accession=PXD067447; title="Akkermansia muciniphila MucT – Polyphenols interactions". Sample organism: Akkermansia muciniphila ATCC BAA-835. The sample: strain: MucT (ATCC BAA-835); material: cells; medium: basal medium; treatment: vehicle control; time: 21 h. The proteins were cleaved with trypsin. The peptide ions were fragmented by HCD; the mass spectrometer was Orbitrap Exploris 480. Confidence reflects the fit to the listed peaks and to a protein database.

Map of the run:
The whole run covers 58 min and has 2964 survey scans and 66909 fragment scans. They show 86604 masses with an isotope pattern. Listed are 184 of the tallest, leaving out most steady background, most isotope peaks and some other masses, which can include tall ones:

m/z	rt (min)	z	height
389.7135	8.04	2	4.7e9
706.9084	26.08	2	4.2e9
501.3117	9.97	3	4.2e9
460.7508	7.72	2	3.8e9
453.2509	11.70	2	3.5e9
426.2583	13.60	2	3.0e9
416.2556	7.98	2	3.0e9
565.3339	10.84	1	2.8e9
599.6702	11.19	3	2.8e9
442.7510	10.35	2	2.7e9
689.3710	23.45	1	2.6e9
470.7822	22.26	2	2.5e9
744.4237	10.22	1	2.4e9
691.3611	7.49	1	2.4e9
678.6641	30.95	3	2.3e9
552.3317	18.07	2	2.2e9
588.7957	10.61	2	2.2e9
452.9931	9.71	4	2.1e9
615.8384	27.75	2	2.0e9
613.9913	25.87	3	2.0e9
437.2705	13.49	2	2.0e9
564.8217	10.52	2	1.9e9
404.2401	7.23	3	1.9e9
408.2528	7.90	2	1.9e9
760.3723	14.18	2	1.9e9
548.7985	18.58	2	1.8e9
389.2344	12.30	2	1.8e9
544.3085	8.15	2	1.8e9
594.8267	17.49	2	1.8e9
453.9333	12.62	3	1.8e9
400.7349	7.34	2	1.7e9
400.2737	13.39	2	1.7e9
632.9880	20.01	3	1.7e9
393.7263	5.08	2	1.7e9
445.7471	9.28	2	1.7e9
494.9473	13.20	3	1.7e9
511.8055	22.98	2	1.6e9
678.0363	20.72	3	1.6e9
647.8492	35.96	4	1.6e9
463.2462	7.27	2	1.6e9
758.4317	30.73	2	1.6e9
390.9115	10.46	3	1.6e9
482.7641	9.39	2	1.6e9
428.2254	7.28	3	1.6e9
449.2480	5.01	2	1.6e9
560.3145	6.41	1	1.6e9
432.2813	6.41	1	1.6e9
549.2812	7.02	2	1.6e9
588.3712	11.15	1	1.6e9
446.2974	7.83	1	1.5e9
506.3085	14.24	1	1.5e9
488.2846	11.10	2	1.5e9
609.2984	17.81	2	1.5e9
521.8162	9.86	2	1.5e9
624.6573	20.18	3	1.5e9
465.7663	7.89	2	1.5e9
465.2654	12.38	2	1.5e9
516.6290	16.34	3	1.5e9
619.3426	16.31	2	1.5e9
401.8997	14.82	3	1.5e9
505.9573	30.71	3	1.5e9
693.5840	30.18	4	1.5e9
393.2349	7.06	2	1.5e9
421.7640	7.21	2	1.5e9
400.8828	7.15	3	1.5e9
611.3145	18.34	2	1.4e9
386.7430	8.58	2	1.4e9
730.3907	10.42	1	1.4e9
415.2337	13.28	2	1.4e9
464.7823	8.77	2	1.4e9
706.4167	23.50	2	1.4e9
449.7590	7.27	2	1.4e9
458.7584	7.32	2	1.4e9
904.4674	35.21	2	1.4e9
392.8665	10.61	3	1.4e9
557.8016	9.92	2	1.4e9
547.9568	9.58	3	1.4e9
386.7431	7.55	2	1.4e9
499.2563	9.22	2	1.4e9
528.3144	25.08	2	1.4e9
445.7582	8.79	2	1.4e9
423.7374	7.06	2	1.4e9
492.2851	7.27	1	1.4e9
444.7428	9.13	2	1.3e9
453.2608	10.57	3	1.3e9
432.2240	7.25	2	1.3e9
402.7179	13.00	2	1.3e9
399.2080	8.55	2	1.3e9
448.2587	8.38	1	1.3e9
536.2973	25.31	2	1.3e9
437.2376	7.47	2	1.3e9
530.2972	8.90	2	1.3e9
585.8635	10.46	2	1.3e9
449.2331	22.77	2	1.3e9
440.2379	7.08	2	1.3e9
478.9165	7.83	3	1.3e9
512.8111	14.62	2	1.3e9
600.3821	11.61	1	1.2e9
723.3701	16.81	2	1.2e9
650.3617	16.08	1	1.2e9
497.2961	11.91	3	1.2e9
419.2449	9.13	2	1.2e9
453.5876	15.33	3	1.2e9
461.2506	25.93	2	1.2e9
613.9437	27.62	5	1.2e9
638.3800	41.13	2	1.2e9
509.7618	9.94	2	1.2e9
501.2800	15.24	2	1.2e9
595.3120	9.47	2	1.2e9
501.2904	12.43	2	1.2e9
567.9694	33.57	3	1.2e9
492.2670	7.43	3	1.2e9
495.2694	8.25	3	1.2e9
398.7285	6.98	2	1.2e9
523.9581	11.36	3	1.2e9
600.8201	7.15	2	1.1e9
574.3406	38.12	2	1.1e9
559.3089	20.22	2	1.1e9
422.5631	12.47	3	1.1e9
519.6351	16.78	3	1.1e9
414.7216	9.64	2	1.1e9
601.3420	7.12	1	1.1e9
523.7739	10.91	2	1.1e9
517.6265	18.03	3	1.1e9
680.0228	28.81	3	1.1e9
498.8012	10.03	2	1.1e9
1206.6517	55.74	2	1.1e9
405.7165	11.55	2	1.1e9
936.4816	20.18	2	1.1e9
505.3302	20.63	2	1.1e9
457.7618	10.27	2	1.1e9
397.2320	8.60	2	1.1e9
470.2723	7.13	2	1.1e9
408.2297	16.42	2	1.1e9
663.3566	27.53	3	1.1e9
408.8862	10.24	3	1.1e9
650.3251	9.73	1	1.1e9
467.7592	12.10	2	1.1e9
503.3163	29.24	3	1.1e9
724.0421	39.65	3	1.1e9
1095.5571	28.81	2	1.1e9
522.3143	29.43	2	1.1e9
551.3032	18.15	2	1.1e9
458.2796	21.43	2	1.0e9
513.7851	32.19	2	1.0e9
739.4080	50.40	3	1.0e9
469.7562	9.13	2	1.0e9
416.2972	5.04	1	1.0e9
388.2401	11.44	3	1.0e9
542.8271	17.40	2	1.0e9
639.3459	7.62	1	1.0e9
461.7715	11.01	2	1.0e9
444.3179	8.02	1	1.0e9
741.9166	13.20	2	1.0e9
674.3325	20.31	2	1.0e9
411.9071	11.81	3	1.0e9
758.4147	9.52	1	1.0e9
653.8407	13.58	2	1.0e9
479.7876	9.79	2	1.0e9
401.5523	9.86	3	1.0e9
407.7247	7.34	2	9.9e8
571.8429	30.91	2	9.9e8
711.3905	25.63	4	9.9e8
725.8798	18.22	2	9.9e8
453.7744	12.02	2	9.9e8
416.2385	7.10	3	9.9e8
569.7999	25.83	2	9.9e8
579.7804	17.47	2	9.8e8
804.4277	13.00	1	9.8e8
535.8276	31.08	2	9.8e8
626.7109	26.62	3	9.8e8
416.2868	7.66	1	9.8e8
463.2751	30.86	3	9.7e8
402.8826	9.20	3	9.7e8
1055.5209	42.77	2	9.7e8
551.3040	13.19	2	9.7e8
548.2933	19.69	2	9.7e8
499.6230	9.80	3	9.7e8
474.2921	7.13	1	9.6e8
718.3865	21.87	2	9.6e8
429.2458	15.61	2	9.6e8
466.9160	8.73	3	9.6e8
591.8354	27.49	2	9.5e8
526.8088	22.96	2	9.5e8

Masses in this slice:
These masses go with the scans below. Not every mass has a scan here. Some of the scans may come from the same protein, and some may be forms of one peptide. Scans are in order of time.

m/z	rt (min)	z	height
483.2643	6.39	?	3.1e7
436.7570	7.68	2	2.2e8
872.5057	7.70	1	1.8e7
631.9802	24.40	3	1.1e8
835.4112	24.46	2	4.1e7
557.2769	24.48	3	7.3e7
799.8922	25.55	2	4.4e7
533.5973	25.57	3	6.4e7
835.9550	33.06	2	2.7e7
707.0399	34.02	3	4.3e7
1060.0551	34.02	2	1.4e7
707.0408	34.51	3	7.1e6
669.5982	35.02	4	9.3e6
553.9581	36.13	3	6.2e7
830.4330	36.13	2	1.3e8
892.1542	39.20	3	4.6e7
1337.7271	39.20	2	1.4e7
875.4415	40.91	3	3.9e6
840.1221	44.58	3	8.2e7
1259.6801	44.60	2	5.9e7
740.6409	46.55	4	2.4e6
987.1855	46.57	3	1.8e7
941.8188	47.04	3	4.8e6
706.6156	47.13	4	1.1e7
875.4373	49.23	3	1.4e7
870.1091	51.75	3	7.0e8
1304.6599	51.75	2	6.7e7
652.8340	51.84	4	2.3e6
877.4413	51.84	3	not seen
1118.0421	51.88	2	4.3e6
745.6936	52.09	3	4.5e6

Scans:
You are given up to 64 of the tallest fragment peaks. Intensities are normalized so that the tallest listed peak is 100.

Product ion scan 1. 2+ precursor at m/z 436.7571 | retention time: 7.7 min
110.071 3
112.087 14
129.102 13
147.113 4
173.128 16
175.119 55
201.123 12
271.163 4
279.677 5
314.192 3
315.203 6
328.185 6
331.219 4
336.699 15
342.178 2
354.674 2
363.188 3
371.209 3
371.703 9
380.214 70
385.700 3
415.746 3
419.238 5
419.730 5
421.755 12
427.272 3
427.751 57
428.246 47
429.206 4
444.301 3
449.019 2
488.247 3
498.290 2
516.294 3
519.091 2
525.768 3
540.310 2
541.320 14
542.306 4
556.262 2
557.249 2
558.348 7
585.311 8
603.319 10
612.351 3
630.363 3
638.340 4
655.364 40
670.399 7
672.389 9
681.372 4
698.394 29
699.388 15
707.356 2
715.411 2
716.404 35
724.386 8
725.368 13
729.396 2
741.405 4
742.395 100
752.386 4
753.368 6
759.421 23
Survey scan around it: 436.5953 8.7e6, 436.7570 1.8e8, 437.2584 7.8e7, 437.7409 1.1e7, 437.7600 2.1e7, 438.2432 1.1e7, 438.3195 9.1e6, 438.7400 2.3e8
Proposed peptide: ISNNLRR
Confidence: very strong
Identified fragments:
m/z 742.395: y6-NH3
m/z 380.214: y6++
m/z 427.751: prec-H2O++
m/z 175.119: y1
m/z 428.246: prec-NH3++
m/z 655.364: y5-NH3
m/z 698.394: b6
m/z 759.421: y6
m/z 173.128: a2
m/z 336.699: y5++
m/z 112.087: R-NH3 immonium
m/z 541.320: y4-NH3
m/z 201.123: b2
m/z 672.389: y5
m/z 371.703: y6-NH3++
m/z 670.399: a6
m/z 558.348: y4
m/z 328.185: y5-NH3++
m/z 279.677: y4++
m/z 741.405: y6-H2O
m/z 331.219: y2
m/z 681.372: b6-NH3
m/z 271.163: y4-NH3++
m/z 429.206: b4
m/z 314.192: y2-NH3
m/z 371.209: y6-H2O++
m/z 444.301: y3
m/z 342.178: int. NNL

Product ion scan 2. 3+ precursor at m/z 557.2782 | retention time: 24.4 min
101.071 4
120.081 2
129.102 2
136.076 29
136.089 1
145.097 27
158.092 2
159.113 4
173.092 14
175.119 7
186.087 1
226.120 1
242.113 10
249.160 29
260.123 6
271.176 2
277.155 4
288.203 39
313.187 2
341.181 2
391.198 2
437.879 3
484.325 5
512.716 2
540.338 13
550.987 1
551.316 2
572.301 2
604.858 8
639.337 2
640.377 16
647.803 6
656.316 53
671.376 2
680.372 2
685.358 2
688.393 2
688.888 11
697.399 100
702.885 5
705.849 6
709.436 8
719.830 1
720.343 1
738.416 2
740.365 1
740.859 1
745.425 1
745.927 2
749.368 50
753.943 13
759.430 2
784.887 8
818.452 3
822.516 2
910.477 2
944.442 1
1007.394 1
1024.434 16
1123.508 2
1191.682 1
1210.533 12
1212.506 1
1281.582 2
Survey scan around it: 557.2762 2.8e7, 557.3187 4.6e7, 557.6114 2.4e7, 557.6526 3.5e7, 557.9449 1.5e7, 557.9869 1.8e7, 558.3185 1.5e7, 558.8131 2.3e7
Proposed peptide: TASVPNRGC[+71.0371]YFDLR
Confidence: moderate
Identified fragments:
m/z 656.316: y10++
m/z 749.368: y12++
m/z 288.203: y2
m/z 136.076: Y immonium
m/z 145.097: a2
m/z 173.092: b2
m/z 242.113: b3-H2O
m/z 784.887: y13++
m/z 175.119: y1
m/z 705.849: y11++
m/z 647.803: y10-NH3++
m/z 260.123: b3
m/z 341.181: b4-H2O
m/z 120.081: F immonium
m/z 271.176: y2-NH3
m/z 158.092: y1-NH3
m/z 740.859: y12-NH3++
m/z 740.365: y12-H2O++

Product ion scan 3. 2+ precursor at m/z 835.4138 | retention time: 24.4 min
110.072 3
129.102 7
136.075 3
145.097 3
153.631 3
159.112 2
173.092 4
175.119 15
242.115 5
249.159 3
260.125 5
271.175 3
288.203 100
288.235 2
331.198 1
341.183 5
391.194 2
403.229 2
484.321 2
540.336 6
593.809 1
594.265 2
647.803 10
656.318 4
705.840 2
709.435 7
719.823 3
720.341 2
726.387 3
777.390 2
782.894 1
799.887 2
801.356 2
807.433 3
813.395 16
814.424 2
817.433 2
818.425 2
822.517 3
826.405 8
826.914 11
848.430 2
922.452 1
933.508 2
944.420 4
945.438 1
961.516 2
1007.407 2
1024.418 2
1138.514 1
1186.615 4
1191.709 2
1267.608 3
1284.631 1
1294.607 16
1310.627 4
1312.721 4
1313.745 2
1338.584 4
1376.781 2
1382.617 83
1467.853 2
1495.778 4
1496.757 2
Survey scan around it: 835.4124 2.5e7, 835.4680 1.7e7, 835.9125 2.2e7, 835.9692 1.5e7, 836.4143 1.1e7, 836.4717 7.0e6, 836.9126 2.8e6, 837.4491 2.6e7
Proposed peptide: TASVPNRGC[+71.0371]YFDLR
Confidence: moderate
Identified fragments:
m/z 288.203: y2
m/z 1382.617: b12
m/z 1294.607: y10-NH3
m/z 175.119: y1
m/z 826.914: prec-H2O++ isotope
m/z 647.803: y10-NH3++
m/z 826.405: prec-H2O++
m/z 242.115: b3-H2O
m/z 260.125: b3
m/z 341.183: b4-H2O
m/z 944.420: y7
m/z 173.092: b2
m/z 656.318: y10++
m/z 271.175: y2-NH3
m/z 726.387: b7
m/z 145.097: a2
m/z 136.075: Y immonium
m/z 1267.608: b11
m/z 705.840: y11++
m/z 403.229: y3

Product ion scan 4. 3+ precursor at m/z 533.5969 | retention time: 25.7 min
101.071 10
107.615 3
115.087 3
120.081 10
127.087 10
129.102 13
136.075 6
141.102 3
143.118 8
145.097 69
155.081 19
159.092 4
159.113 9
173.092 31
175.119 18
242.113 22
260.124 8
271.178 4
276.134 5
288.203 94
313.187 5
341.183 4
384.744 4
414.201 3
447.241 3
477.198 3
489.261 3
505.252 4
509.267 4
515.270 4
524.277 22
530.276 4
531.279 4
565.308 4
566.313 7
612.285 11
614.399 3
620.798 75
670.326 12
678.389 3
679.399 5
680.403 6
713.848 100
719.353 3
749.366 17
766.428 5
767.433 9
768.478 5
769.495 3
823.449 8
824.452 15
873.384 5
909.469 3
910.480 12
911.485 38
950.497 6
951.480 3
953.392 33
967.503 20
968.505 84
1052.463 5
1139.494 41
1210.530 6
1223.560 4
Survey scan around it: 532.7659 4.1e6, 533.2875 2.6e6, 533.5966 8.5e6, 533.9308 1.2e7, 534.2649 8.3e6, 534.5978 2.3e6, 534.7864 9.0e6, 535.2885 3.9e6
Proposed peptide: TASVPNRGCYFDLR
Confidence: very strong
Identified fragments:
m/z 713.848: y12++
m/z 288.203: y2
m/z 620.798: y10++
m/z 145.097: a2
m/z 173.092: b2
m/z 242.113: b3-H2O
m/z 155.081: b2-H2O
m/z 175.119: y1
m/z 749.366: y13++
m/z 670.326: y11++
m/z 612.285: y10-NH3++
m/z 120.081: F immonium
m/z 260.124: b3
m/z 136.075: Y immonium
m/z 873.384: y7
m/z 341.183: b4-H2O
m/z 271.178: y2-NH3
m/z 1223.560: y10-NH3

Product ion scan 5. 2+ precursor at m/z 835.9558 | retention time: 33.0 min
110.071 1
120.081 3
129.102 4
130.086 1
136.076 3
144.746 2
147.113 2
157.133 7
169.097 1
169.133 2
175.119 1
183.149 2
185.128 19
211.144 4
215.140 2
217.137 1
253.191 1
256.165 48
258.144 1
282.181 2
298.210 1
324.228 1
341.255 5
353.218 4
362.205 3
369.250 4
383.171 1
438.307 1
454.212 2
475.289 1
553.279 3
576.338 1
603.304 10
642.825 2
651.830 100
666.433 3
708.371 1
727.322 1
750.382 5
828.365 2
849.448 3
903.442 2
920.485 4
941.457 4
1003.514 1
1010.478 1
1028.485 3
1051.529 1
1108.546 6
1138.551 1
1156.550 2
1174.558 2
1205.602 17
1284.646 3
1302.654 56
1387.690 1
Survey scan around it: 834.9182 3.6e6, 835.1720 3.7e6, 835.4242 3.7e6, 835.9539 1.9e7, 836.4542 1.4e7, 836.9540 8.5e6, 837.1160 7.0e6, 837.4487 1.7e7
Proposed peptide: ALALPPGMAVC[+71.0371]TLSQK
Confidence: strong
Identified fragments:
m/z 651.830: y12++
m/z 1302.654: y12
m/z 256.165: b3
m/z 185.128: b2
m/z 1205.602: y11
m/z 603.304: y11++
m/z 157.133: a2
m/z 1108.546: y10
m/z 341.255: a4
m/z 750.382: y6
m/z 129.102: y1-H2O
m/z 369.250: b4
m/z 920.485: y8
m/z 211.144: int. LP
m/z 362.205: y3
m/z 553.279: int. PPGMAV
m/z 849.448: y7
m/z 1284.646: y12-H2O
m/z 642.825: y12-H2O++
m/z 282.181: int. ALP
m/z 147.113: y1
m/z 183.149: int. LP-CO
m/z 454.212: int. PPGMA
m/z 215.140: int. TL
m/z 1051.529: y9
m/z 576.338: y5
m/z 130.086: y1-NH3
m/z 258.144: y2-NH3
m/z 298.210: int. LAL
m/z 475.289: y4
m/z 708.371: y13++

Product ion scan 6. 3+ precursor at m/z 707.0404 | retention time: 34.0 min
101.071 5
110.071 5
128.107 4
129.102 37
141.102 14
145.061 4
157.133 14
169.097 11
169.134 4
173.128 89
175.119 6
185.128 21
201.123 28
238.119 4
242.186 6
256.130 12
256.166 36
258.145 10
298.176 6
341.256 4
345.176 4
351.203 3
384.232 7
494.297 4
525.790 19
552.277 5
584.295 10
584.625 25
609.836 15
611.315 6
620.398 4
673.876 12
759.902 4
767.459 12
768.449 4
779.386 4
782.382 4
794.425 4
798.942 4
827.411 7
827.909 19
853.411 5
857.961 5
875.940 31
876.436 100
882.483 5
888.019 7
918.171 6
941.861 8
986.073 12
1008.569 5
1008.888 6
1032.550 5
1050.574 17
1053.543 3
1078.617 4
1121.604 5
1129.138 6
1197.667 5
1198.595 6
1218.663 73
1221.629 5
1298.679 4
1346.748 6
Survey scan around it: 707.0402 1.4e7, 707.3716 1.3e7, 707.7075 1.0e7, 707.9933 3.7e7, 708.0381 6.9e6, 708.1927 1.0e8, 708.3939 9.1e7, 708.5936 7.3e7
Compared with scan 5, this peptide measures about 448.20 Da heavier. Shared peaks include that scan's b2 and b3. Moved by the same mass, divided by the ion's charge: that scan's y6 to 1198.595 (y10 here), y11++ to 827.411 (y15++ here), y12++ to 875.940 (y16++ here).
Proposed peptide: ALALPPGMAVCTLSQKAYER
Confidence: strong
Identified fragments:
m/z 256.166: b3
m/z 875.940: y16++
m/z 185.128: b2
m/z 157.133: a2
m/z 827.411: y15++
m/z 175.119: y1
m/z 1198.595: y10
m/z 101.071: Q immonium
m/z 794.425: y6
Probably co-isolated: TVGSPASLAGTSLHTGQPVTLTLKPAPADFGIKFR/5 at m/z 707.99, with b2 201.123, b3 258.145, b4 345.176, y6 767.459, y7 882.483, y9 1050.574, y11 1218.663

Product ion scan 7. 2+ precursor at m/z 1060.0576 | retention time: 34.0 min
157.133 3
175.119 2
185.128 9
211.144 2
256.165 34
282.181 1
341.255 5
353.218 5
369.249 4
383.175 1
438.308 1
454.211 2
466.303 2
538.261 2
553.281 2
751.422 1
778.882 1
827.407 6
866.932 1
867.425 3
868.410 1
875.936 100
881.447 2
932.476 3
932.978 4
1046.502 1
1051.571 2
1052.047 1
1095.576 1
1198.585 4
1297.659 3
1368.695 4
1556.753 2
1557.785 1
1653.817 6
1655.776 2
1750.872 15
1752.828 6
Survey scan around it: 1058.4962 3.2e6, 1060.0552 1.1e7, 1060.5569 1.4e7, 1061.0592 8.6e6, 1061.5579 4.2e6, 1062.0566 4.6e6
Same neutral mass as scan 6, in a different charge state and at about the same time. Shared peaks include that scan's b2, b3, y1, y10, y15++ and y16++.
Proposed peptide: ALALPPGMAVCTLSQKAYER
Confidence: very strong
Identified fragments:
m/z 875.936: y16++
m/z 256.165: b3
m/z 1750.872: y16
m/z 185.128: b2
m/z 1653.817: y15
m/z 827.407: y15++
m/z 341.255: a4
m/z 932.978: y17++ isotope
m/z 369.249: b4
m/z 1368.695: y12
m/z 1198.585: y10
m/z 157.133: a2
m/z 932.476: y17++
m/z 867.425: y16-NH3++
m/z 1297.659: y11
m/z 454.211: int. PPGMA
m/z 553.281: int. PPGMAV
m/z 466.303: b5
m/z 881.447: y7
m/z 211.144: int. LP
m/z 175.119: y1
m/z 1556.753: y14
m/z 538.261: y4
m/z 282.181: int. ALP
m/z 866.932: y16-H2O++
m/z 438.308: a5
m/z 383.175: int. PPGM
m/z 1095.576: y9
m/z 778.882: y14++
m/z 751.422: b8

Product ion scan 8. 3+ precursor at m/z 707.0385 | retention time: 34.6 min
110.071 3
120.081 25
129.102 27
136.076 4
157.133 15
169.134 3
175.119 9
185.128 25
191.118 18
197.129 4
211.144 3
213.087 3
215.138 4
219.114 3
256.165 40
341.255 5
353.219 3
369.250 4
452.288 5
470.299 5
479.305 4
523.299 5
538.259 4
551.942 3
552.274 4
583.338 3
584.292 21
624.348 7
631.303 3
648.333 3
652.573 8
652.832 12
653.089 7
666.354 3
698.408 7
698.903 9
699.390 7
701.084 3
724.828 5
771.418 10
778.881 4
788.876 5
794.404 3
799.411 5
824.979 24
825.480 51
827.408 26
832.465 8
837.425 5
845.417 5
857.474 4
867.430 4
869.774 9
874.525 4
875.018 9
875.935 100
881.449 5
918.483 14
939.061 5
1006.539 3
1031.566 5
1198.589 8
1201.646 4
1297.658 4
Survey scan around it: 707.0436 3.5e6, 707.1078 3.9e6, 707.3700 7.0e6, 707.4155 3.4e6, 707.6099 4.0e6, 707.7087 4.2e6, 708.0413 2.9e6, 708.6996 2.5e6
The same precursor as scan 6. Recurring here: scan 6's b2, b3, y1, y10, y15++ and y16++.
Proposed peptide: ALALPPGMAVCTLSQKAYER
Confidence: very strong
Identified fragments:
m/z 875.935: y16++
m/z 256.165: b3
m/z 827.408: y15++
m/z 185.128: b2
m/z 157.133: a2
m/z 175.119: y1
m/z 1198.589: y10
m/z 881.449: y7
m/z 341.255: a4
m/z 197.129: int. TL-H2O
m/z 215.138: int. TL
m/z 538.259: y4
m/z 369.250: b4
m/z 136.076: Y immonium
m/z 1297.658: y11
m/z 778.881: y14++
m/z 211.144: int. LP
m/z 666.354: y5

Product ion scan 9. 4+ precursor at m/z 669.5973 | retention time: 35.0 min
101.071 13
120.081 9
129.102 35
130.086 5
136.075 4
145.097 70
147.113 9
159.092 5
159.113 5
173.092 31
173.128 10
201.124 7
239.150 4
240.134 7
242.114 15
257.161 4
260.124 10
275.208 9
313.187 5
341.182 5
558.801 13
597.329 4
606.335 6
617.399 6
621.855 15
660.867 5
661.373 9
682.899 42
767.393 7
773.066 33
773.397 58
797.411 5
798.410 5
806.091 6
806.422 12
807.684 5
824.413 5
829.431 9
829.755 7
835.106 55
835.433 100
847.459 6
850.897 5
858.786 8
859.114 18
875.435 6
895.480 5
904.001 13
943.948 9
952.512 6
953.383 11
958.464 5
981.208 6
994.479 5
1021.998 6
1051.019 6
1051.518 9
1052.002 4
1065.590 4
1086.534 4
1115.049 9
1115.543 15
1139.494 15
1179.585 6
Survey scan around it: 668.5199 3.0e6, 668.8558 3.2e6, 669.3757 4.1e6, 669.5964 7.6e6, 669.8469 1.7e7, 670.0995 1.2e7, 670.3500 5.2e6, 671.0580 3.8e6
Proposed peptide: TASVPNRGCYFDLRSIYDTIQKK
Confidence: strong
Identified fragments:
m/z 835.433: y21+++ isotope
m/z 145.097: a2
m/z 773.397: y19+++ isotope
m/z 835.106: y21+++
m/z 682.899: y11++
m/z 129.102: y1-H2O
m/z 773.066: y19+++
m/z 173.092: b2
m/z 859.114: y22+++ isotope
m/z 242.114: b3-H2O
m/z 101.071: Q immonium
m/z 806.422: y20+++ isotope
m/z 260.124: b3
m/z 120.081: F immonium
m/z 275.208: y2
m/z 147.113: y1
m/z 858.786: y22+++
m/z 617.399: y5
m/z 806.091: y20+++
m/z 341.182: b4-H2O
m/z 130.086: y1-NH3
m/z 895.480: y7
m/z 136.075: Y immonium

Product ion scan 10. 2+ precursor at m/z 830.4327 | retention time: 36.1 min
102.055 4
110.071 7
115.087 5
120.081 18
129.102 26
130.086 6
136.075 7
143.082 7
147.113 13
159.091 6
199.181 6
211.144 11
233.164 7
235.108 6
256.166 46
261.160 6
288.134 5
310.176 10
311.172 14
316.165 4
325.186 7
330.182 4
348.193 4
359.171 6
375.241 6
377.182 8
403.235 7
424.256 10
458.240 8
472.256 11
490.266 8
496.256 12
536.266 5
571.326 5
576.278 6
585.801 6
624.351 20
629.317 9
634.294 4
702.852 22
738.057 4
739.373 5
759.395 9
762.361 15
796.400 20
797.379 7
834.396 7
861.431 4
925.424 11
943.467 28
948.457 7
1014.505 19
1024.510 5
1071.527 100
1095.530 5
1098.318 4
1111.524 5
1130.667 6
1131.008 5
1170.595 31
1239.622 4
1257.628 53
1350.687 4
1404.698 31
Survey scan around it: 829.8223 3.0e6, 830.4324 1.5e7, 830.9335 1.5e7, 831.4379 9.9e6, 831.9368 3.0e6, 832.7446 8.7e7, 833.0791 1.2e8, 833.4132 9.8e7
Proposed peptide: AAIFSVGAFGDKWYK
Confidence: very strong
Identified fragments:
m/z 1071.527: y9
m/z 1257.628: y11
m/z 256.166: b3
m/z 1170.595: y10
m/z 1404.698: y12
m/z 943.467: y7
m/z 129.102: y1-H2O
m/z 702.852: y12++
m/z 624.351: y4
m/z 796.400: y6
m/z 1014.505: y8
m/z 120.081: F immonium
m/z 147.113: y1
m/z 496.256: y3
m/z 472.256: b5-H2O
m/z 310.176: y2
m/z 759.395: y13++
m/z 629.317: y11++
m/z 490.266: b5
m/z 403.235: b4
m/z 136.075: Y immonium
m/z 143.082: b2
m/z 233.164: int. IF-CO
m/z 130.086: y1-NH3
m/z 585.801: y10++
m/z 235.108: int. FS
m/z 159.091: W immonium
m/z 375.241: a4
m/z 261.160: int. IF
m/z 115.087: a2
m/z 536.266: y9++
m/z 571.326: b6-H2O
m/z 739.373: y5
m/z 330.182: int. IFS-H2O
m/z 348.193: int. IFS
m/z 1350.687: b13
m/z 1239.622: y11-H2O

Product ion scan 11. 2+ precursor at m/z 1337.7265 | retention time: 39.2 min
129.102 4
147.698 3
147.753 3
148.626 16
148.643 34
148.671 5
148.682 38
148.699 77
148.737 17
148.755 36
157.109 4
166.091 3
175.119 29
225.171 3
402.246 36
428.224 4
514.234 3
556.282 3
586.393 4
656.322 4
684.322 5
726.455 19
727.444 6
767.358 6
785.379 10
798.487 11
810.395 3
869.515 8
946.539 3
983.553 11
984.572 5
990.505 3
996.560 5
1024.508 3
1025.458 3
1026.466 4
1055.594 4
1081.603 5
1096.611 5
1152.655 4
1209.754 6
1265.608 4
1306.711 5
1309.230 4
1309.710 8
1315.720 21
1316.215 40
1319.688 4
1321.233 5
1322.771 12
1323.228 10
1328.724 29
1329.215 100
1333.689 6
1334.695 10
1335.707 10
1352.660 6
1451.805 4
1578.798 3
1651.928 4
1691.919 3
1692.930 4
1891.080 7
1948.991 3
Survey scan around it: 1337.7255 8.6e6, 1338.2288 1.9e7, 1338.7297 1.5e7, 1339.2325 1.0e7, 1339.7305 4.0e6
Proposed peptide: RILLTEQEILLSTSSGTGLMEGAVR
Confidence: strong
Identified fragments:
m/z 1329.215: prec-NH3++
m/z 402.246: y4
m/z 175.119: y1
m/z 1328.724: prec-H2O++
m/z 726.455: b6
m/z 983.553: b8
m/z 1352.660: y14
m/z 157.109: y1-H2O
m/z 1692.930: y17 isotope
m/z 1265.608: y13
m/z 990.505: y10
m/z 1578.798: y16
m/z 1691.919: y17
m/z 1948.991: y19

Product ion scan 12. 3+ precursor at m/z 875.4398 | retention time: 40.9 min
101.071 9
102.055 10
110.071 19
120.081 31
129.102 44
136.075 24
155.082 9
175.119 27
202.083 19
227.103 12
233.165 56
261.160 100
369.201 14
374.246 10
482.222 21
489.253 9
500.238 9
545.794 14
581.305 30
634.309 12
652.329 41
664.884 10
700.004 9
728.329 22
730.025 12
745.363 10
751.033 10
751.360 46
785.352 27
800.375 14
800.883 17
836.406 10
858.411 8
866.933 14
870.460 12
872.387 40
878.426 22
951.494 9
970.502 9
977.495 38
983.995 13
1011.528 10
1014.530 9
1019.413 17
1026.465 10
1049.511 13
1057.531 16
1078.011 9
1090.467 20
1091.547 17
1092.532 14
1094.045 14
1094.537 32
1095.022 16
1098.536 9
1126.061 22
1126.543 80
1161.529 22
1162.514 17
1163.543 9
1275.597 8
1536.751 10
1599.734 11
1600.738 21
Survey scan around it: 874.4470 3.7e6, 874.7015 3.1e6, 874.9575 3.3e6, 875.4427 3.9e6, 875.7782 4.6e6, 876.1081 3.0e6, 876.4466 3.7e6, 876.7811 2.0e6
Proposed peptide: LFIPGPTEVAPEVLAAM[+15.9949]SGPMMGHR
Confidence: strong
Identified fragments:
m/z 261.160: b2
m/z 233.165: a2
m/z 872.387: y8
m/z 120.081: F immonium
m/z 175.119: y1
m/z 785.352: y7
m/z 728.329: y6
m/z 482.222: int. PGPTE
m/z 1600.738: y15 isotope
m/z 1090.467: y10
m/z 110.071: H immonium
m/z 800.883: y15++ isotope
m/z 1019.413: y9
m/z 369.201: y3
m/z 800.375: y15++
m/z 1599.734: y15
m/z 1026.465: y10-CH4SO
m/z 102.055: E immonium
m/z 374.246: b3
m/z 500.238: y4

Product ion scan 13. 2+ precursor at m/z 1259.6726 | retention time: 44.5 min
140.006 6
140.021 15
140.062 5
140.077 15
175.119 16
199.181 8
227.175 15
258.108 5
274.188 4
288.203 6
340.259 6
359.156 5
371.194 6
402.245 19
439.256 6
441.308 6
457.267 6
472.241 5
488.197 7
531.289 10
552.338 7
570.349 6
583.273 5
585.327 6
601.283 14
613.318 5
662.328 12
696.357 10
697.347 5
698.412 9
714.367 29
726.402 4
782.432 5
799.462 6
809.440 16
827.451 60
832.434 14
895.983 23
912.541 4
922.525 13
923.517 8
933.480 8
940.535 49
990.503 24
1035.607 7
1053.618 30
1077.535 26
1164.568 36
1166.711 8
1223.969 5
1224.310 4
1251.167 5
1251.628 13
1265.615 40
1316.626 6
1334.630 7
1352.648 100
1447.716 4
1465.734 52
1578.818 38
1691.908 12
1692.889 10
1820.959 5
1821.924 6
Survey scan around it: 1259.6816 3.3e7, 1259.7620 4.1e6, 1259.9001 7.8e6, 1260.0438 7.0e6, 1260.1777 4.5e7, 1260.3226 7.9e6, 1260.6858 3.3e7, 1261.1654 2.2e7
Against scan 11, the neutral mass is about 156.11 Da lighter. Shared peaks include scan 11's y1, y4, y10, y13, y14, y16 and y17. Shifted by that mass: scan 11's b6 to 570.349 (b5 here), b8 to 827.451 (b7 here).
Proposed peptide: ILLTEQEILLSTSSGTGLMEGAVR
Confidence: very strong
Identified fragments:
m/z 1352.648: y14
m/z 827.451: b7
m/z 1465.734: y15
m/z 940.535: b8
m/z 1265.615: y13
m/z 1578.818: y16
m/z 1164.568: y12
m/z 1053.618: b9
m/z 1077.535: y11
m/z 990.503: y10
m/z 402.245: y4
m/z 175.119: y1
m/z 809.440: b7-H2O
m/z 227.175: b2
m/z 832.434: y8
m/z 922.525: b8-H2O
m/z 662.328: y6
m/z 1691.908: y17
m/z 531.289: y5
m/z 698.412: b6
m/z 1166.711: b10
m/z 933.480: y9
m/z 199.181: a2
m/z 488.197: int. TEQE
m/z 552.338: b5-H2O
m/z 1334.630: y14-H2O
m/z 1035.607: b9-H2O
m/z 570.349: b5
m/z 441.308: b4
m/z 371.194: int. QEI
m/z 457.267: int. LLTE
m/z 340.259: b3
m/z 258.108: int. EQ
m/z 472.241: int. LTEQ
m/z 1251.167: prec-NH3++
m/z 359.156: int. TEQ
m/z 274.188: y2
m/z 1447.716: y15-H2O
m/z 912.541: a8

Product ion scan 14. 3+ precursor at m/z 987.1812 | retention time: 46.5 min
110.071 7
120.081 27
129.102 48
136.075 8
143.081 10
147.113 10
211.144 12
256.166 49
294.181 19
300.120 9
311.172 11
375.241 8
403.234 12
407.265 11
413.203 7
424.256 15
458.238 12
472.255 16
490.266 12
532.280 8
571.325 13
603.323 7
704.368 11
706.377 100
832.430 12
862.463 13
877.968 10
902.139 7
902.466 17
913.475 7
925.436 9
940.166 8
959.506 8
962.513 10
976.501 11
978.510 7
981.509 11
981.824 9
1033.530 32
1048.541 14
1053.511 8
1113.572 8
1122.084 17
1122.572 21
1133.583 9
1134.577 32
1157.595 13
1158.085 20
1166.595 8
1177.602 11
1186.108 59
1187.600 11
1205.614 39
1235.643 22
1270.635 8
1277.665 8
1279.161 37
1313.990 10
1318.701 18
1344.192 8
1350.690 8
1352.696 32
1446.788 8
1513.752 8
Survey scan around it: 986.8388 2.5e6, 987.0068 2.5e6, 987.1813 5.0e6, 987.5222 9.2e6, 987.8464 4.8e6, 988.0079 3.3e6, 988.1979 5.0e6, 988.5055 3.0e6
Relative to scan 10, the neutral mass is about 1299.67 Da heavier. The peaks in common include scan 10's b2, b3, b4, b5, b13 and y1. Shifted by that mass, divided by the ion's charge: scan 10's y9++ to 1186.108 (y22++ here), y10++ to 1235.643 (y23++ here), y11++ to 1279.161 (y24++ here), y12++ to 1352.696 (y25++ here).
Proposed peptide: AAIFSVGAFGDKWYKIATGNGVPSDIFK
Confidence: very strong
Identified fragments:
m/z 706.377: y6
m/z 1186.108: y22++
m/z 256.166: b3
m/z 129.102: y1-H2O
m/z 1205.614: y12
m/z 1279.161: y24++
m/z 1352.696: y25++
m/z 1033.530: y10
m/z 1134.577: y11
m/z 120.081: F immonium
m/z 1235.643: y23++
m/z 294.181: y2
m/z 1318.701: y13
m/z 1122.084: y20++
m/z 472.255: b5-H2O
m/z 1048.541: y19++
m/z 571.325: b6-H2O
m/z 1157.595: y21++
m/z 862.463: y8
m/z 490.266: b5
m/z 403.234: b4
m/z 1187.600: y12-H2O
m/z 407.265: y3
m/z 976.501: y9
m/z 1177.602: y22-NH3++
m/z 981.509: prec-NH3+++
m/z 147.113: y1
m/z 877.968: b16++
m/z 962.513: y17++
m/z 143.081: b2
m/z 300.120: int. PSD
m/z 1113.572: y20-NH3++
m/z 1270.635: y24-NH3++
m/z 375.241: a4
m/z 1350.690: b13
m/z 1446.788: y14
m/z 1513.752: b14
m/z 136.075: Y immonium
m/z 413.203: int. PSDI

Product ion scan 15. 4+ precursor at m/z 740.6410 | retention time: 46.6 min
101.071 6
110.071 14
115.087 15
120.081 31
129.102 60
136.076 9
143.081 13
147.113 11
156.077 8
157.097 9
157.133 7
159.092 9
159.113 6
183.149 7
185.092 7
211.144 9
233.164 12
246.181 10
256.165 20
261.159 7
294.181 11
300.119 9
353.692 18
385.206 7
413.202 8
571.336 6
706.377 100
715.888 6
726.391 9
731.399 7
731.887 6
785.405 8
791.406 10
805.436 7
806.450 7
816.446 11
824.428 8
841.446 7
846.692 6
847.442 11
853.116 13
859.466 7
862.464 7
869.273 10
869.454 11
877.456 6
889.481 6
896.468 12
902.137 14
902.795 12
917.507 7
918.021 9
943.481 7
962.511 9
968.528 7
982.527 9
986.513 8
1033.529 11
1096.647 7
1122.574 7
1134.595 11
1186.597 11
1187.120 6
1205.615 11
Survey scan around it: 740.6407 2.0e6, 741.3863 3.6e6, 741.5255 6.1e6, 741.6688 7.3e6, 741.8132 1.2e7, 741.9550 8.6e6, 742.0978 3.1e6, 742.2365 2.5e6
Same neutral mass as scan 14, in a different charge state and at about the same time. The peaks in common include scan 14's b3, y1, y2, y6, y8, y10, y12 and y17++.
Proposed peptide: AAIFSVGAFGDKWYKIATGNGVPSDIFK
Confidence: strong
Identified fragments:
m/z 706.377: y6
m/z 129.102: y1-H2O
m/z 120.081: F immonium
m/z 256.165: b3
m/z 353.692: y6++
m/z 115.087: a2
m/z 902.137: y25+++
m/z 853.116: y24+++
m/z 143.081: b2
m/z 233.164: int. IF-CO
m/z 147.113: y1
m/z 1205.615: y12
m/z 869.454: b16-NH3++
m/z 294.181: y2
m/z 1033.529: y10
m/z 300.119: int. PSD
m/z 159.092: W immonium
m/z 157.097: int. VG
m/z 136.076: Y immonium
m/z 962.511: y17++
m/z 413.202: int. PSDI
m/z 862.464: y8
m/z 185.092: int. PS
m/z 805.436: y7
m/z 261.159: int. IF

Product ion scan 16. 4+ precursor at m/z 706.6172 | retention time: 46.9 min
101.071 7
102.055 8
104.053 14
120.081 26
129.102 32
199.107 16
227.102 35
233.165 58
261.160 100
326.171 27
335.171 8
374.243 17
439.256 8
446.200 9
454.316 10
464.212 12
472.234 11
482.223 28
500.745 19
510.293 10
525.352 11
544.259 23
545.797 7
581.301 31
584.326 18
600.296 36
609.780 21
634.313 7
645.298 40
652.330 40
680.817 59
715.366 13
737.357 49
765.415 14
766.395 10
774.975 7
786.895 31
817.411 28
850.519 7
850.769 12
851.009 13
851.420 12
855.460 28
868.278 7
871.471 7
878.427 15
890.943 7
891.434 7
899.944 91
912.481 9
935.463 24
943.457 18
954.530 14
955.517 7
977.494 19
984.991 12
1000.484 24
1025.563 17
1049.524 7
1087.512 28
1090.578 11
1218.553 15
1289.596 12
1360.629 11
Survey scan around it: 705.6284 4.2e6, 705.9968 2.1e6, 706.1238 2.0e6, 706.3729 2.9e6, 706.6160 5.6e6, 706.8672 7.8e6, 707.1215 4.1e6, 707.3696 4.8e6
Relative to scan 12, this peptide measures about 199.14 Da heavier. The peaks in common include scan 12's b2 and b3. Shifted by that mass, divided by the ion's charge: scan 12's y9 to 1218.553 (y11 here), y10 to 1289.596 (y12 here), y15++ to 899.944 (y17++ here).
Proposed peptide: LFIPGPTEVAPEVLAAMSGPMMGHRSK
Confidence: very strong
Identified fragments:
m/z 261.160: b2
m/z 899.944: y17++
m/z 680.817: y13++
m/z 233.165: a2
m/z 737.357: y14++
m/z 645.298: y12++
m/z 600.296: y17+++
m/z 227.102: int. PE
m/z 129.102: y1-H2O
m/z 786.895: y15++
m/z 1087.512: y10
m/z 855.460: b8
m/z 817.411: y24+++
m/z 482.223: int. PGPTE
m/z 326.171: int. PEV
m/z 120.081: F immonium
m/z 935.463: y18++
m/z 1000.484: y9
m/z 544.259: y10++
m/z 609.780: y11++
m/z 500.745: y9++
m/z 943.457: y8
m/z 584.326: y5
m/z 1025.563: b10
m/z 374.243: b3
m/z 199.107: int. PT
m/z 1218.553: y11
m/z 954.530: b9
m/z 104.053: M immonium
m/z 715.366: y6
m/z 851.420: y16++
m/z 1289.596: y12
m/z 984.991: y19++
m/z 1360.629: y13
m/z 472.234: y8++
m/z 510.293: int. PEVLA
m/z 102.055: E immonium
m/z 439.256: int. PEVL
m/z 891.434: y17-NH3++
m/z 1049.524: y20++
m/z 890.943: y17-H2O++

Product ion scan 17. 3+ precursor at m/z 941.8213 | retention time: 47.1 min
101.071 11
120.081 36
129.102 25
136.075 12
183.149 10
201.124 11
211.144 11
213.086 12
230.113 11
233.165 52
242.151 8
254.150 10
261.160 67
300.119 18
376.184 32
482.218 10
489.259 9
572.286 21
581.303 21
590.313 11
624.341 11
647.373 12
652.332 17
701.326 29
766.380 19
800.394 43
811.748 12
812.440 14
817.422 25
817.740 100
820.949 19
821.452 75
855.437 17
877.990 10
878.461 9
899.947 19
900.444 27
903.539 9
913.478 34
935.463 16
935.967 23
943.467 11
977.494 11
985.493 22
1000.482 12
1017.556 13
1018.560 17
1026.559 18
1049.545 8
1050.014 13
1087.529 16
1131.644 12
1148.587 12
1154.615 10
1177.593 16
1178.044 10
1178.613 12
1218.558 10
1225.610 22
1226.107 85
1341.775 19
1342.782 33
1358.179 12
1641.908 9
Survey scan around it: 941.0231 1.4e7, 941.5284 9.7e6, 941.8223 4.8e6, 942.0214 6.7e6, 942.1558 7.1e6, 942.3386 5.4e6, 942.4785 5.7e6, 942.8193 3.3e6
Same neutral mass as scan 16, at another charge and at about the same time. Recurring here: scan 16's b2, y8, y9, y10, y11, y17++ and y18++.
Proposed peptide: LFIPGPTEVAPEVLAAMSGPMMGHRSK
Confidence: strong
Identified fragments:
m/z 261.160: b2
m/z 233.165: a2
m/z 120.081: F immonium
m/z 900.444: y17++ isotope
m/z 129.102: y1-H2O
m/z 935.967: y18++ isotope
m/z 1225.610: y24++
m/z 899.947: y17++
m/z 935.463: y18++
m/z 1087.529: y10
m/z 1000.482: y9
m/z 1148.587: y22++
m/z 943.467: y8
m/z 1218.558: y11

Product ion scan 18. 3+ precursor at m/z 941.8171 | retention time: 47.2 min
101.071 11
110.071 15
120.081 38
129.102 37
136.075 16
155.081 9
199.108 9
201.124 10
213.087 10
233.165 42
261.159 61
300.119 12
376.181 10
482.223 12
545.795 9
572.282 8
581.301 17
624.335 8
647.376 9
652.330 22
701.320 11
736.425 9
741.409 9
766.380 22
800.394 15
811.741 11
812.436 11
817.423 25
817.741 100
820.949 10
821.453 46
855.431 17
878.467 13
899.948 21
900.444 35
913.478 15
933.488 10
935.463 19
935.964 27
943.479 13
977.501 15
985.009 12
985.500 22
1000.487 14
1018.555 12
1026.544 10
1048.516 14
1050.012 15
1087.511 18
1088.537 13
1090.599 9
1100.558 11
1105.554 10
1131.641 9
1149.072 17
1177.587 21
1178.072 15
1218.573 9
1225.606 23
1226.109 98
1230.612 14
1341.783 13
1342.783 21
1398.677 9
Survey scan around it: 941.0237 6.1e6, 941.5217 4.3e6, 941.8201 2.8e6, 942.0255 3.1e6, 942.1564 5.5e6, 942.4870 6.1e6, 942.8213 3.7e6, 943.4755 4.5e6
Same neutral mass as scan 16, at another charge and at about the same time. Recurring here: that scan's b2, y9, y10, y11, y17++, y18++ and y19++.
Proposed peptide: LFIPGPTEVAPEVLAAMSGPMMGHRSK
Confidence: strong
Identified fragments:
m/z 261.159: b2
m/z 233.165: a2
m/z 120.081: F immonium
m/z 129.102: y1-H2O
m/z 900.444: y17++ isotope
m/z 935.964: y18++ isotope
m/z 1225.606: y24++
m/z 899.948: y17++
m/z 935.463: y18++
m/z 1087.511: y10
m/z 110.071: H immonium
m/z 1000.487: y9
m/z 985.009: y19++
m/z 482.223: int. PGPTE
m/z 1218.573: y11

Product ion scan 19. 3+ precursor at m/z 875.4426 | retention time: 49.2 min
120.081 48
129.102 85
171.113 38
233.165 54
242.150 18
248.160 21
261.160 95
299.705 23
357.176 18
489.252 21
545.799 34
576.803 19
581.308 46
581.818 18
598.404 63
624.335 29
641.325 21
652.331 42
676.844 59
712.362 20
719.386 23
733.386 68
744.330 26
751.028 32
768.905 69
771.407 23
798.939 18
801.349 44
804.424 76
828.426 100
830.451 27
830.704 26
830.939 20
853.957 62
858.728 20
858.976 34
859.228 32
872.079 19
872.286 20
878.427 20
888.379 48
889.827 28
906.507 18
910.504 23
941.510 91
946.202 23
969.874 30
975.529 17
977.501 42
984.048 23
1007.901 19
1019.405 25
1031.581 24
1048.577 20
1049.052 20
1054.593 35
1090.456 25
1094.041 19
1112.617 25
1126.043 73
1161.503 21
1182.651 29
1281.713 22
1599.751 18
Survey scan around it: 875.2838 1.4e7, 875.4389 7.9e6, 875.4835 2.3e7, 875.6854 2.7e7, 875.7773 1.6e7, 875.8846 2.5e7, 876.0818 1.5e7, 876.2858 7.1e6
The same precursor as scan 12, but 8 min later. A modification may sit on another residue here, which would move the fragments between the two sites. Recurring here: that scan's b2, y9, y10 and y15.
Proposed peptide: LFIPGPTEVAPEVLAAMSGPMM[+15.9949]GHR
Confidence: weak
Close rivals: LFIPGPTEVAPEVLAAMSGPM[+15.9949]MGHR (very weak)
Identified fragments for the first candidate:
m/z 261.160: b2
m/z 1126.043: y22++
m/z 233.165: a2
m/z 120.081: F immonium
m/z 888.379: y8
m/z 801.349: y7
m/z 751.028: y22+++
m/z 744.330: y6
m/z 1019.405: y9
m/z 1090.456: y10
m/z 1161.503: y11
m/z 1094.041: y22-CH4SO++
m/z 1599.751: y15

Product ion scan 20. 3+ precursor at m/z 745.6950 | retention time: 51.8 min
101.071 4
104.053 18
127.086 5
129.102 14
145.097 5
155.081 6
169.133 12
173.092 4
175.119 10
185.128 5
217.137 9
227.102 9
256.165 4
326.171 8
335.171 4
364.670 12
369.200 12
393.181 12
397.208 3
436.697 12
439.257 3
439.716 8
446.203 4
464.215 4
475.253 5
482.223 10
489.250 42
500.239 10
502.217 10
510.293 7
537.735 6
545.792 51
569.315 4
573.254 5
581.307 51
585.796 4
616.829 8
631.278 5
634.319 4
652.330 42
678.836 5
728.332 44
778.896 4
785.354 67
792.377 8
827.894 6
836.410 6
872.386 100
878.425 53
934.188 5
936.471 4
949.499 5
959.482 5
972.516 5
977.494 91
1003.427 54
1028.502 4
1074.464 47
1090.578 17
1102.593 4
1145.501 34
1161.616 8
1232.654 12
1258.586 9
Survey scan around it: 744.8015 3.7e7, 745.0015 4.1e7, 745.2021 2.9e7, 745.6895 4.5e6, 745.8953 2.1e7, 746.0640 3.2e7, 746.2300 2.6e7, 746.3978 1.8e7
Against scan 12, the neutral mass is about 389.23 Da lighter. Shared peaks include that scan's y1, y3, y4, y6, y7 and y8.
Proposed peptide: PGPTEVAPEVLAAMSGPMMGHR
Confidence: very strong
Identified fragments:
m/z 872.386: y8
m/z 977.494: b10
m/z 785.354: y7
m/z 1003.427: y9
m/z 878.425: b9
m/z 1074.464: y10
m/z 728.332: y6
m/z 652.330: b7
m/z 1145.501: y11
m/z 104.053: M immonium
m/z 1090.578: b11
m/z 364.670: y6++
m/z 369.200: y3
m/z 436.697: y8++
m/z 1232.654: b13
m/z 393.181: y7++
m/z 500.239: y4
m/z 482.223: b5
m/z 502.217: y9++
m/z 175.119: y1
m/z 1258.586: y12
m/z 227.102: int. PE
m/z 1161.616: b12
m/z 792.377: y15++
m/z 326.171: int. PEV
m/z 510.293: int. PEVLA
m/z 537.735: y10++
m/z 155.081: b2
m/z 827.894: y16++
m/z 573.254: y11++
m/z 185.128: int. LA
m/z 959.482: b10-H2O
m/z 631.278: y5
m/z 949.499: a10
m/z 127.086: a2
m/z 634.319: b7-H2O
m/z 256.165: int. LAA
m/z 335.171: b4-H2O
m/z 464.215: b5-H2O
m/z 397.208: int. EVAP
m/z 439.257: int. PEVL

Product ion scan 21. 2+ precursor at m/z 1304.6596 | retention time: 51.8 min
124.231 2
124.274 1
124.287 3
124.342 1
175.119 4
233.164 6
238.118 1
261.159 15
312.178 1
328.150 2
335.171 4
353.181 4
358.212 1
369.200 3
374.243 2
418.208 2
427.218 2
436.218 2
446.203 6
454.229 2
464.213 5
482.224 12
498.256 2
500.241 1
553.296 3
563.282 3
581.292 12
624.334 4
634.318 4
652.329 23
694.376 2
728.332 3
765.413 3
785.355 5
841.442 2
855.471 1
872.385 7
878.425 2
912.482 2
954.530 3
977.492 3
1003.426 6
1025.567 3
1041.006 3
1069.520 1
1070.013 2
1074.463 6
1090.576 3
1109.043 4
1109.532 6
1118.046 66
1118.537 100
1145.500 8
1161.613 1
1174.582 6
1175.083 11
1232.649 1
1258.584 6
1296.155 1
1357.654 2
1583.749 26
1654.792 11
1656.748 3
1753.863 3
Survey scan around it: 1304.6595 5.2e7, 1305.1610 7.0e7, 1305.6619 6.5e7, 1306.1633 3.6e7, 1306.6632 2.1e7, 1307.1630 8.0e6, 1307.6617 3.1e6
Against scan 12, the neutral mass is about 15.99 Da lighter. The peaks in common include that scan's b2, b3, y1, y3, y4, y6, y7 and y8. Moved by the same mass: that scan's y9 to 1003.426, y10 to 1074.463, y15 to 1583.749.
Proposed peptide: LFIPGPTEVAPEVLAAMSGPMMGHR
Confidence: very strong
Identified fragments:
m/z 1118.046: y22++
m/z 1583.749: y15
m/z 261.159: b2
m/z 581.292: int. PGPTEV
m/z 482.224: int. PGPTE
m/z 1175.083: y23++ isotope
m/z 1654.792: y16
m/z 1145.500: y11
m/z 872.385: y8
m/z 1174.582: y23++
m/z 1258.584: y12
m/z 233.164: a2
m/z 1109.532: y22-NH3++
m/z 1074.463: y10
m/z 1003.426: y9
m/z 785.355: y7
m/z 1109.043: y22-H2O++
m/z 175.119: y1
m/z 353.181: int. PGPT
m/z 1025.567: b10
m/z 1041.006: y20++
m/z 1753.863: y17
m/z 954.530: b9
m/z 369.200: y3
m/z 728.332: y6
m/z 1357.654: y13
m/z 1070.013: y21++ isotope
m/z 374.243: b3
m/z 498.256: int. PTEVA
m/z 427.218: int. PTEV
m/z 328.150: int. PTE
m/z 1069.520: y21++
m/z 500.241: y4
m/z 1296.155: prec-NH3++
m/z 358.212: int. FIP
m/z 312.178: y2

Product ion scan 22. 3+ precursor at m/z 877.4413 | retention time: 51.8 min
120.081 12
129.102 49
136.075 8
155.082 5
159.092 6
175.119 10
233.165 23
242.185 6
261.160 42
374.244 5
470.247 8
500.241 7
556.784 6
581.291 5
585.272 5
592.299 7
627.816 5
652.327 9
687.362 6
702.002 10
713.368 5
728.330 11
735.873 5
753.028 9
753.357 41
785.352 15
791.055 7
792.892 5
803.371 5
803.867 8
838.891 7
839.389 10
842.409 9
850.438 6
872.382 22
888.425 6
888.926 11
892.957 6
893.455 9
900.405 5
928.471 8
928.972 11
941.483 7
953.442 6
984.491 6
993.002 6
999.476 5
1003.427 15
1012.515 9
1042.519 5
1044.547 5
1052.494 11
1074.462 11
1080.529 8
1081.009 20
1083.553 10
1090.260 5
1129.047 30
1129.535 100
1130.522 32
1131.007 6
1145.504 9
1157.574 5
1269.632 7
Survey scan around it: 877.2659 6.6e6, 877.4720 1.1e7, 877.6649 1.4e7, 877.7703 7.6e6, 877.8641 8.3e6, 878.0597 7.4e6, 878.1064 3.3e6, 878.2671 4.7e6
Relative to scan 21, the neutral mass is about 22.00 Da heavier. Recurring here: that scan's y1, y4, y6, y7, y8, y9, y10 and y11. Moved by the same mass, divided by the ion's charge: scan 21's y22++ to 1129.047.
Proposed peptide: LFIPGPTEVAPEVLAAMSGPMMGHR, carrying a sodium ion in place of a proton (+21.982 Da) at an undetermined site
Confidence: strong
Identified fragments:
m/z 261.160: b2
m/z 1129.047: y22++
m/z 233.165: a2
m/z 872.382: y8
m/z 1003.427: y9
m/z 785.352: y7
m/z 120.081: F immonium
m/z 728.330: y6
m/z 1074.462: y10
m/z 888.926: y17++ isotope
m/z 175.119: y1
m/z 839.389: y16++ isotope
m/z 1145.504: y11
m/z 753.028: y22+++
m/z 803.867: y15++ isotope
m/z 500.241: y4
m/z 838.891: y16++
m/z 888.425: y17++
m/z 803.371: y15++
m/z 581.291: int. PGPTEV
m/z 374.244: b3

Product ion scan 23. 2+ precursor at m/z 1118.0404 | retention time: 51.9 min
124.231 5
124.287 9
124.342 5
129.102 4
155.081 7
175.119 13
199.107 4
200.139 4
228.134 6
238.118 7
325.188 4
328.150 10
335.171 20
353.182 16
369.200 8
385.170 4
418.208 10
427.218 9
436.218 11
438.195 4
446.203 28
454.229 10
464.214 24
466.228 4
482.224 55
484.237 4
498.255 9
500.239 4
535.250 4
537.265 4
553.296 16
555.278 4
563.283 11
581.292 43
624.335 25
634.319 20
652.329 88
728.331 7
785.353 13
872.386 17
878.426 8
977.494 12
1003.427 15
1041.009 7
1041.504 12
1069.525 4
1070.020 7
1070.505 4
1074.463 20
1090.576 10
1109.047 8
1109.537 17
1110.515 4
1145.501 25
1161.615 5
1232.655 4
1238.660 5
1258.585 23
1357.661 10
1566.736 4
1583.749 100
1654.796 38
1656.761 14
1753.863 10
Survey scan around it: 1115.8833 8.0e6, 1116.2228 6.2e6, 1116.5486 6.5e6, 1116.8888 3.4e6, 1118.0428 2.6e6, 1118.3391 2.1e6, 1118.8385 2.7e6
The same neutral mass as scan 20, at another charge and at about the same time. The peaks in common include scan 20's y4, y6, y7, y8, y9, y10, y11 and y12.
Proposed peptide: PGPTEVAPEVLAAMSGPMMGHR
Confidence: very strong
Identified fragments:
m/z 1583.749: y15
m/z 652.329: b7
m/z 482.224: b5
m/z 581.292: b6
m/z 1654.796: y16
m/z 624.335: a7
m/z 1145.501: y11
m/z 464.214: b5-H2O
m/z 1258.585: y12
m/z 1074.463: y10
m/z 634.319: b7-H2O
m/z 335.171: b4-H2O
m/z 872.386: y8
m/z 353.182: b4
m/z 553.296: a6
m/z 1003.427: y9
m/z 785.353: y7
m/z 175.119: y1
m/z 1041.504: y20++ isotope
m/z 977.494: b10
m/z 563.283: b6-H2O
m/z 1090.576: b11
m/z 1357.661: y13
m/z 454.229: a5
m/z 328.150: int. PTE
m/z 1753.863: y17
m/z 427.218: int. PTEV
m/z 498.255: int. PTEVA
m/z 878.426: b9
m/z 369.200: y3
m/z 155.081: b2
m/z 1041.009: y20++
m/z 728.331: y6
m/z 1161.615: b12
m/z 500.239: y4
m/z 199.107: int. PT
m/z 385.170: int. GPTE
m/z 1232.655: b13
m/z 325.188: a4

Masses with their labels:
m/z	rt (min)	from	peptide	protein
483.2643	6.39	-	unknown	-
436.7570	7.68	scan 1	ISNNLRR	Alanine--glyoxylate transaminase (B2UQ05)
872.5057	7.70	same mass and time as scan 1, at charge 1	ISNNLRR	Alanine--glyoxylate transaminase (B2UQ05)
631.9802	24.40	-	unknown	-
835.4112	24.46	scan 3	TASVPNRGC[+71.0371]YFDLR (uncertain)	Alanine--glyoxylate transaminase (B2UQ05), if the peptide is right
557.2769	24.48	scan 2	TASVPNRGC[+71.0371]YFDLR (uncertain)	Alanine--glyoxylate transaminase (B2UQ05), if the peptide is right
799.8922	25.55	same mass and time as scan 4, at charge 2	TASVPNRGCYFDLR	Alanine--glyoxylate transaminase (B2UQ05)
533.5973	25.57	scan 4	TASVPNRGCYFDLR	Alanine--glyoxylate transaminase (B2UQ05)
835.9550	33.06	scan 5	ALALPPGMAVC[+71.0371]TLSQK	Alanine--glyoxylate transaminase (B2UQ05)
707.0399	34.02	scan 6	ALALPPGMAVCTLSQKAYER	Alanine--glyoxylate transaminase (B2UQ05)
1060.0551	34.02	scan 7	ALALPPGMAVCTLSQKAYER	Alanine--glyoxylate transaminase (B2UQ05)
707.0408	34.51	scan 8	ALALPPGMAVCTLSQKAYER	Alanine--glyoxylate transaminase (B2UQ05)
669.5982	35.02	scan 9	TASVPNRGCYFDLRSIYDTIQKK	Alanine--glyoxylate transaminase (B2UQ05)
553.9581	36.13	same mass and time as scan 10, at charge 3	AAIFSVGAFGDKWYK	Alanine--glyoxylate transaminase (B2UQ05)
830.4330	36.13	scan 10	AAIFSVGAFGDKWYK	Alanine--glyoxylate transaminase (B2UQ05)
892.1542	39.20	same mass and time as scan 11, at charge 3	RILLTEQEILLSTSSGTGLMEGAVR	Alanine--glyoxylate transaminase (B2UQ05)
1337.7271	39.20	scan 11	RILLTEQEILLSTSSGTGLMEGAVR	Alanine--glyoxylate transaminase (B2UQ05)
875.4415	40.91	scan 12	LFIPGPTEVAPEVLAAM[+15.9949]SGPMMGHR	Alanine--glyoxylate transaminase (B2UQ05)
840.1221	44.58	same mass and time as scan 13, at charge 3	ILLTEQEILLSTSSGTGLMEGAVR	Alanine--glyoxylate transaminase (B2UQ05)
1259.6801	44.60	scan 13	ILLTEQEILLSTSSGTGLMEGAVR	Alanine--glyoxylate transaminase (B2UQ05)
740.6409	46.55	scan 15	AAIFSVGAFGDKWYKIATGNGVPSDIFK	Alanine--glyoxylate transaminase (B2UQ05)
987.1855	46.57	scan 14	AAIFSVGAFGDKWYKIATGNGVPSDIFK	Alanine--glyoxylate transaminase (B2UQ05)
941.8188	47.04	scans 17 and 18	LFIPGPTEVAPEVLAAMSGPMMGHRSK	Alanine--glyoxylate transaminase (B2UQ05)
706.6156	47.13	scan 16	LFIPGPTEVAPEVLAAMSGPMMGHRSK	Alanine--glyoxylate transaminase (B2UQ05)
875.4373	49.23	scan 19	LFIPGPTEVAPEVLAAMSGPMM[+15.9949]GHR (site uncertain)	Alanine--glyoxylate transaminase (B2UQ05)
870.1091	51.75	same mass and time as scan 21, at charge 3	LFIPGPTEVAPEVLAAMSGPMMGHR	Alanine--glyoxylate transaminase (B2UQ05)
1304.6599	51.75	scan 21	LFIPGPTEVAPEVLAAMSGPMMGHR	Alanine--glyoxylate transaminase (B2UQ05)
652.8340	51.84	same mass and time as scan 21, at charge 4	LFIPGPTEVAPEVLAAMSGPMMGHR	Alanine--glyoxylate transaminase (B2UQ05)
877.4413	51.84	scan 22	LFIPGPTEVAPEVLAAMSGPMMGHR and a sodium ion in place of a proton (+21.982 Da), position not fixed by the fragments	Alanine--glyoxylate transaminase (B2UQ05)
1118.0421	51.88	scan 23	PGPTEVAPEVLAAMSGPMMGHR	Alanine--glyoxylate transaminase (B2UQ05)
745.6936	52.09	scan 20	PGPTEVAPEVLAAMSGPMMGHR	Alanine--glyoxylate transaminase (B2UQ05)

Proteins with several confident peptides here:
- Scans 1, 4, 5, 6, 7, 8, 9, 10, 11, 12, 13, 14, 15, 16, 17, 18, 19, 20, 21, 22 and 23: 12 peptides of Alanine--glyoxylate transaminase (Amuc_0703, B2UQ05). These scans cover residues 5-31, 40-70, 77-104 and 188-230 of its 357 residues. Scans 2 and 3 may belong here too.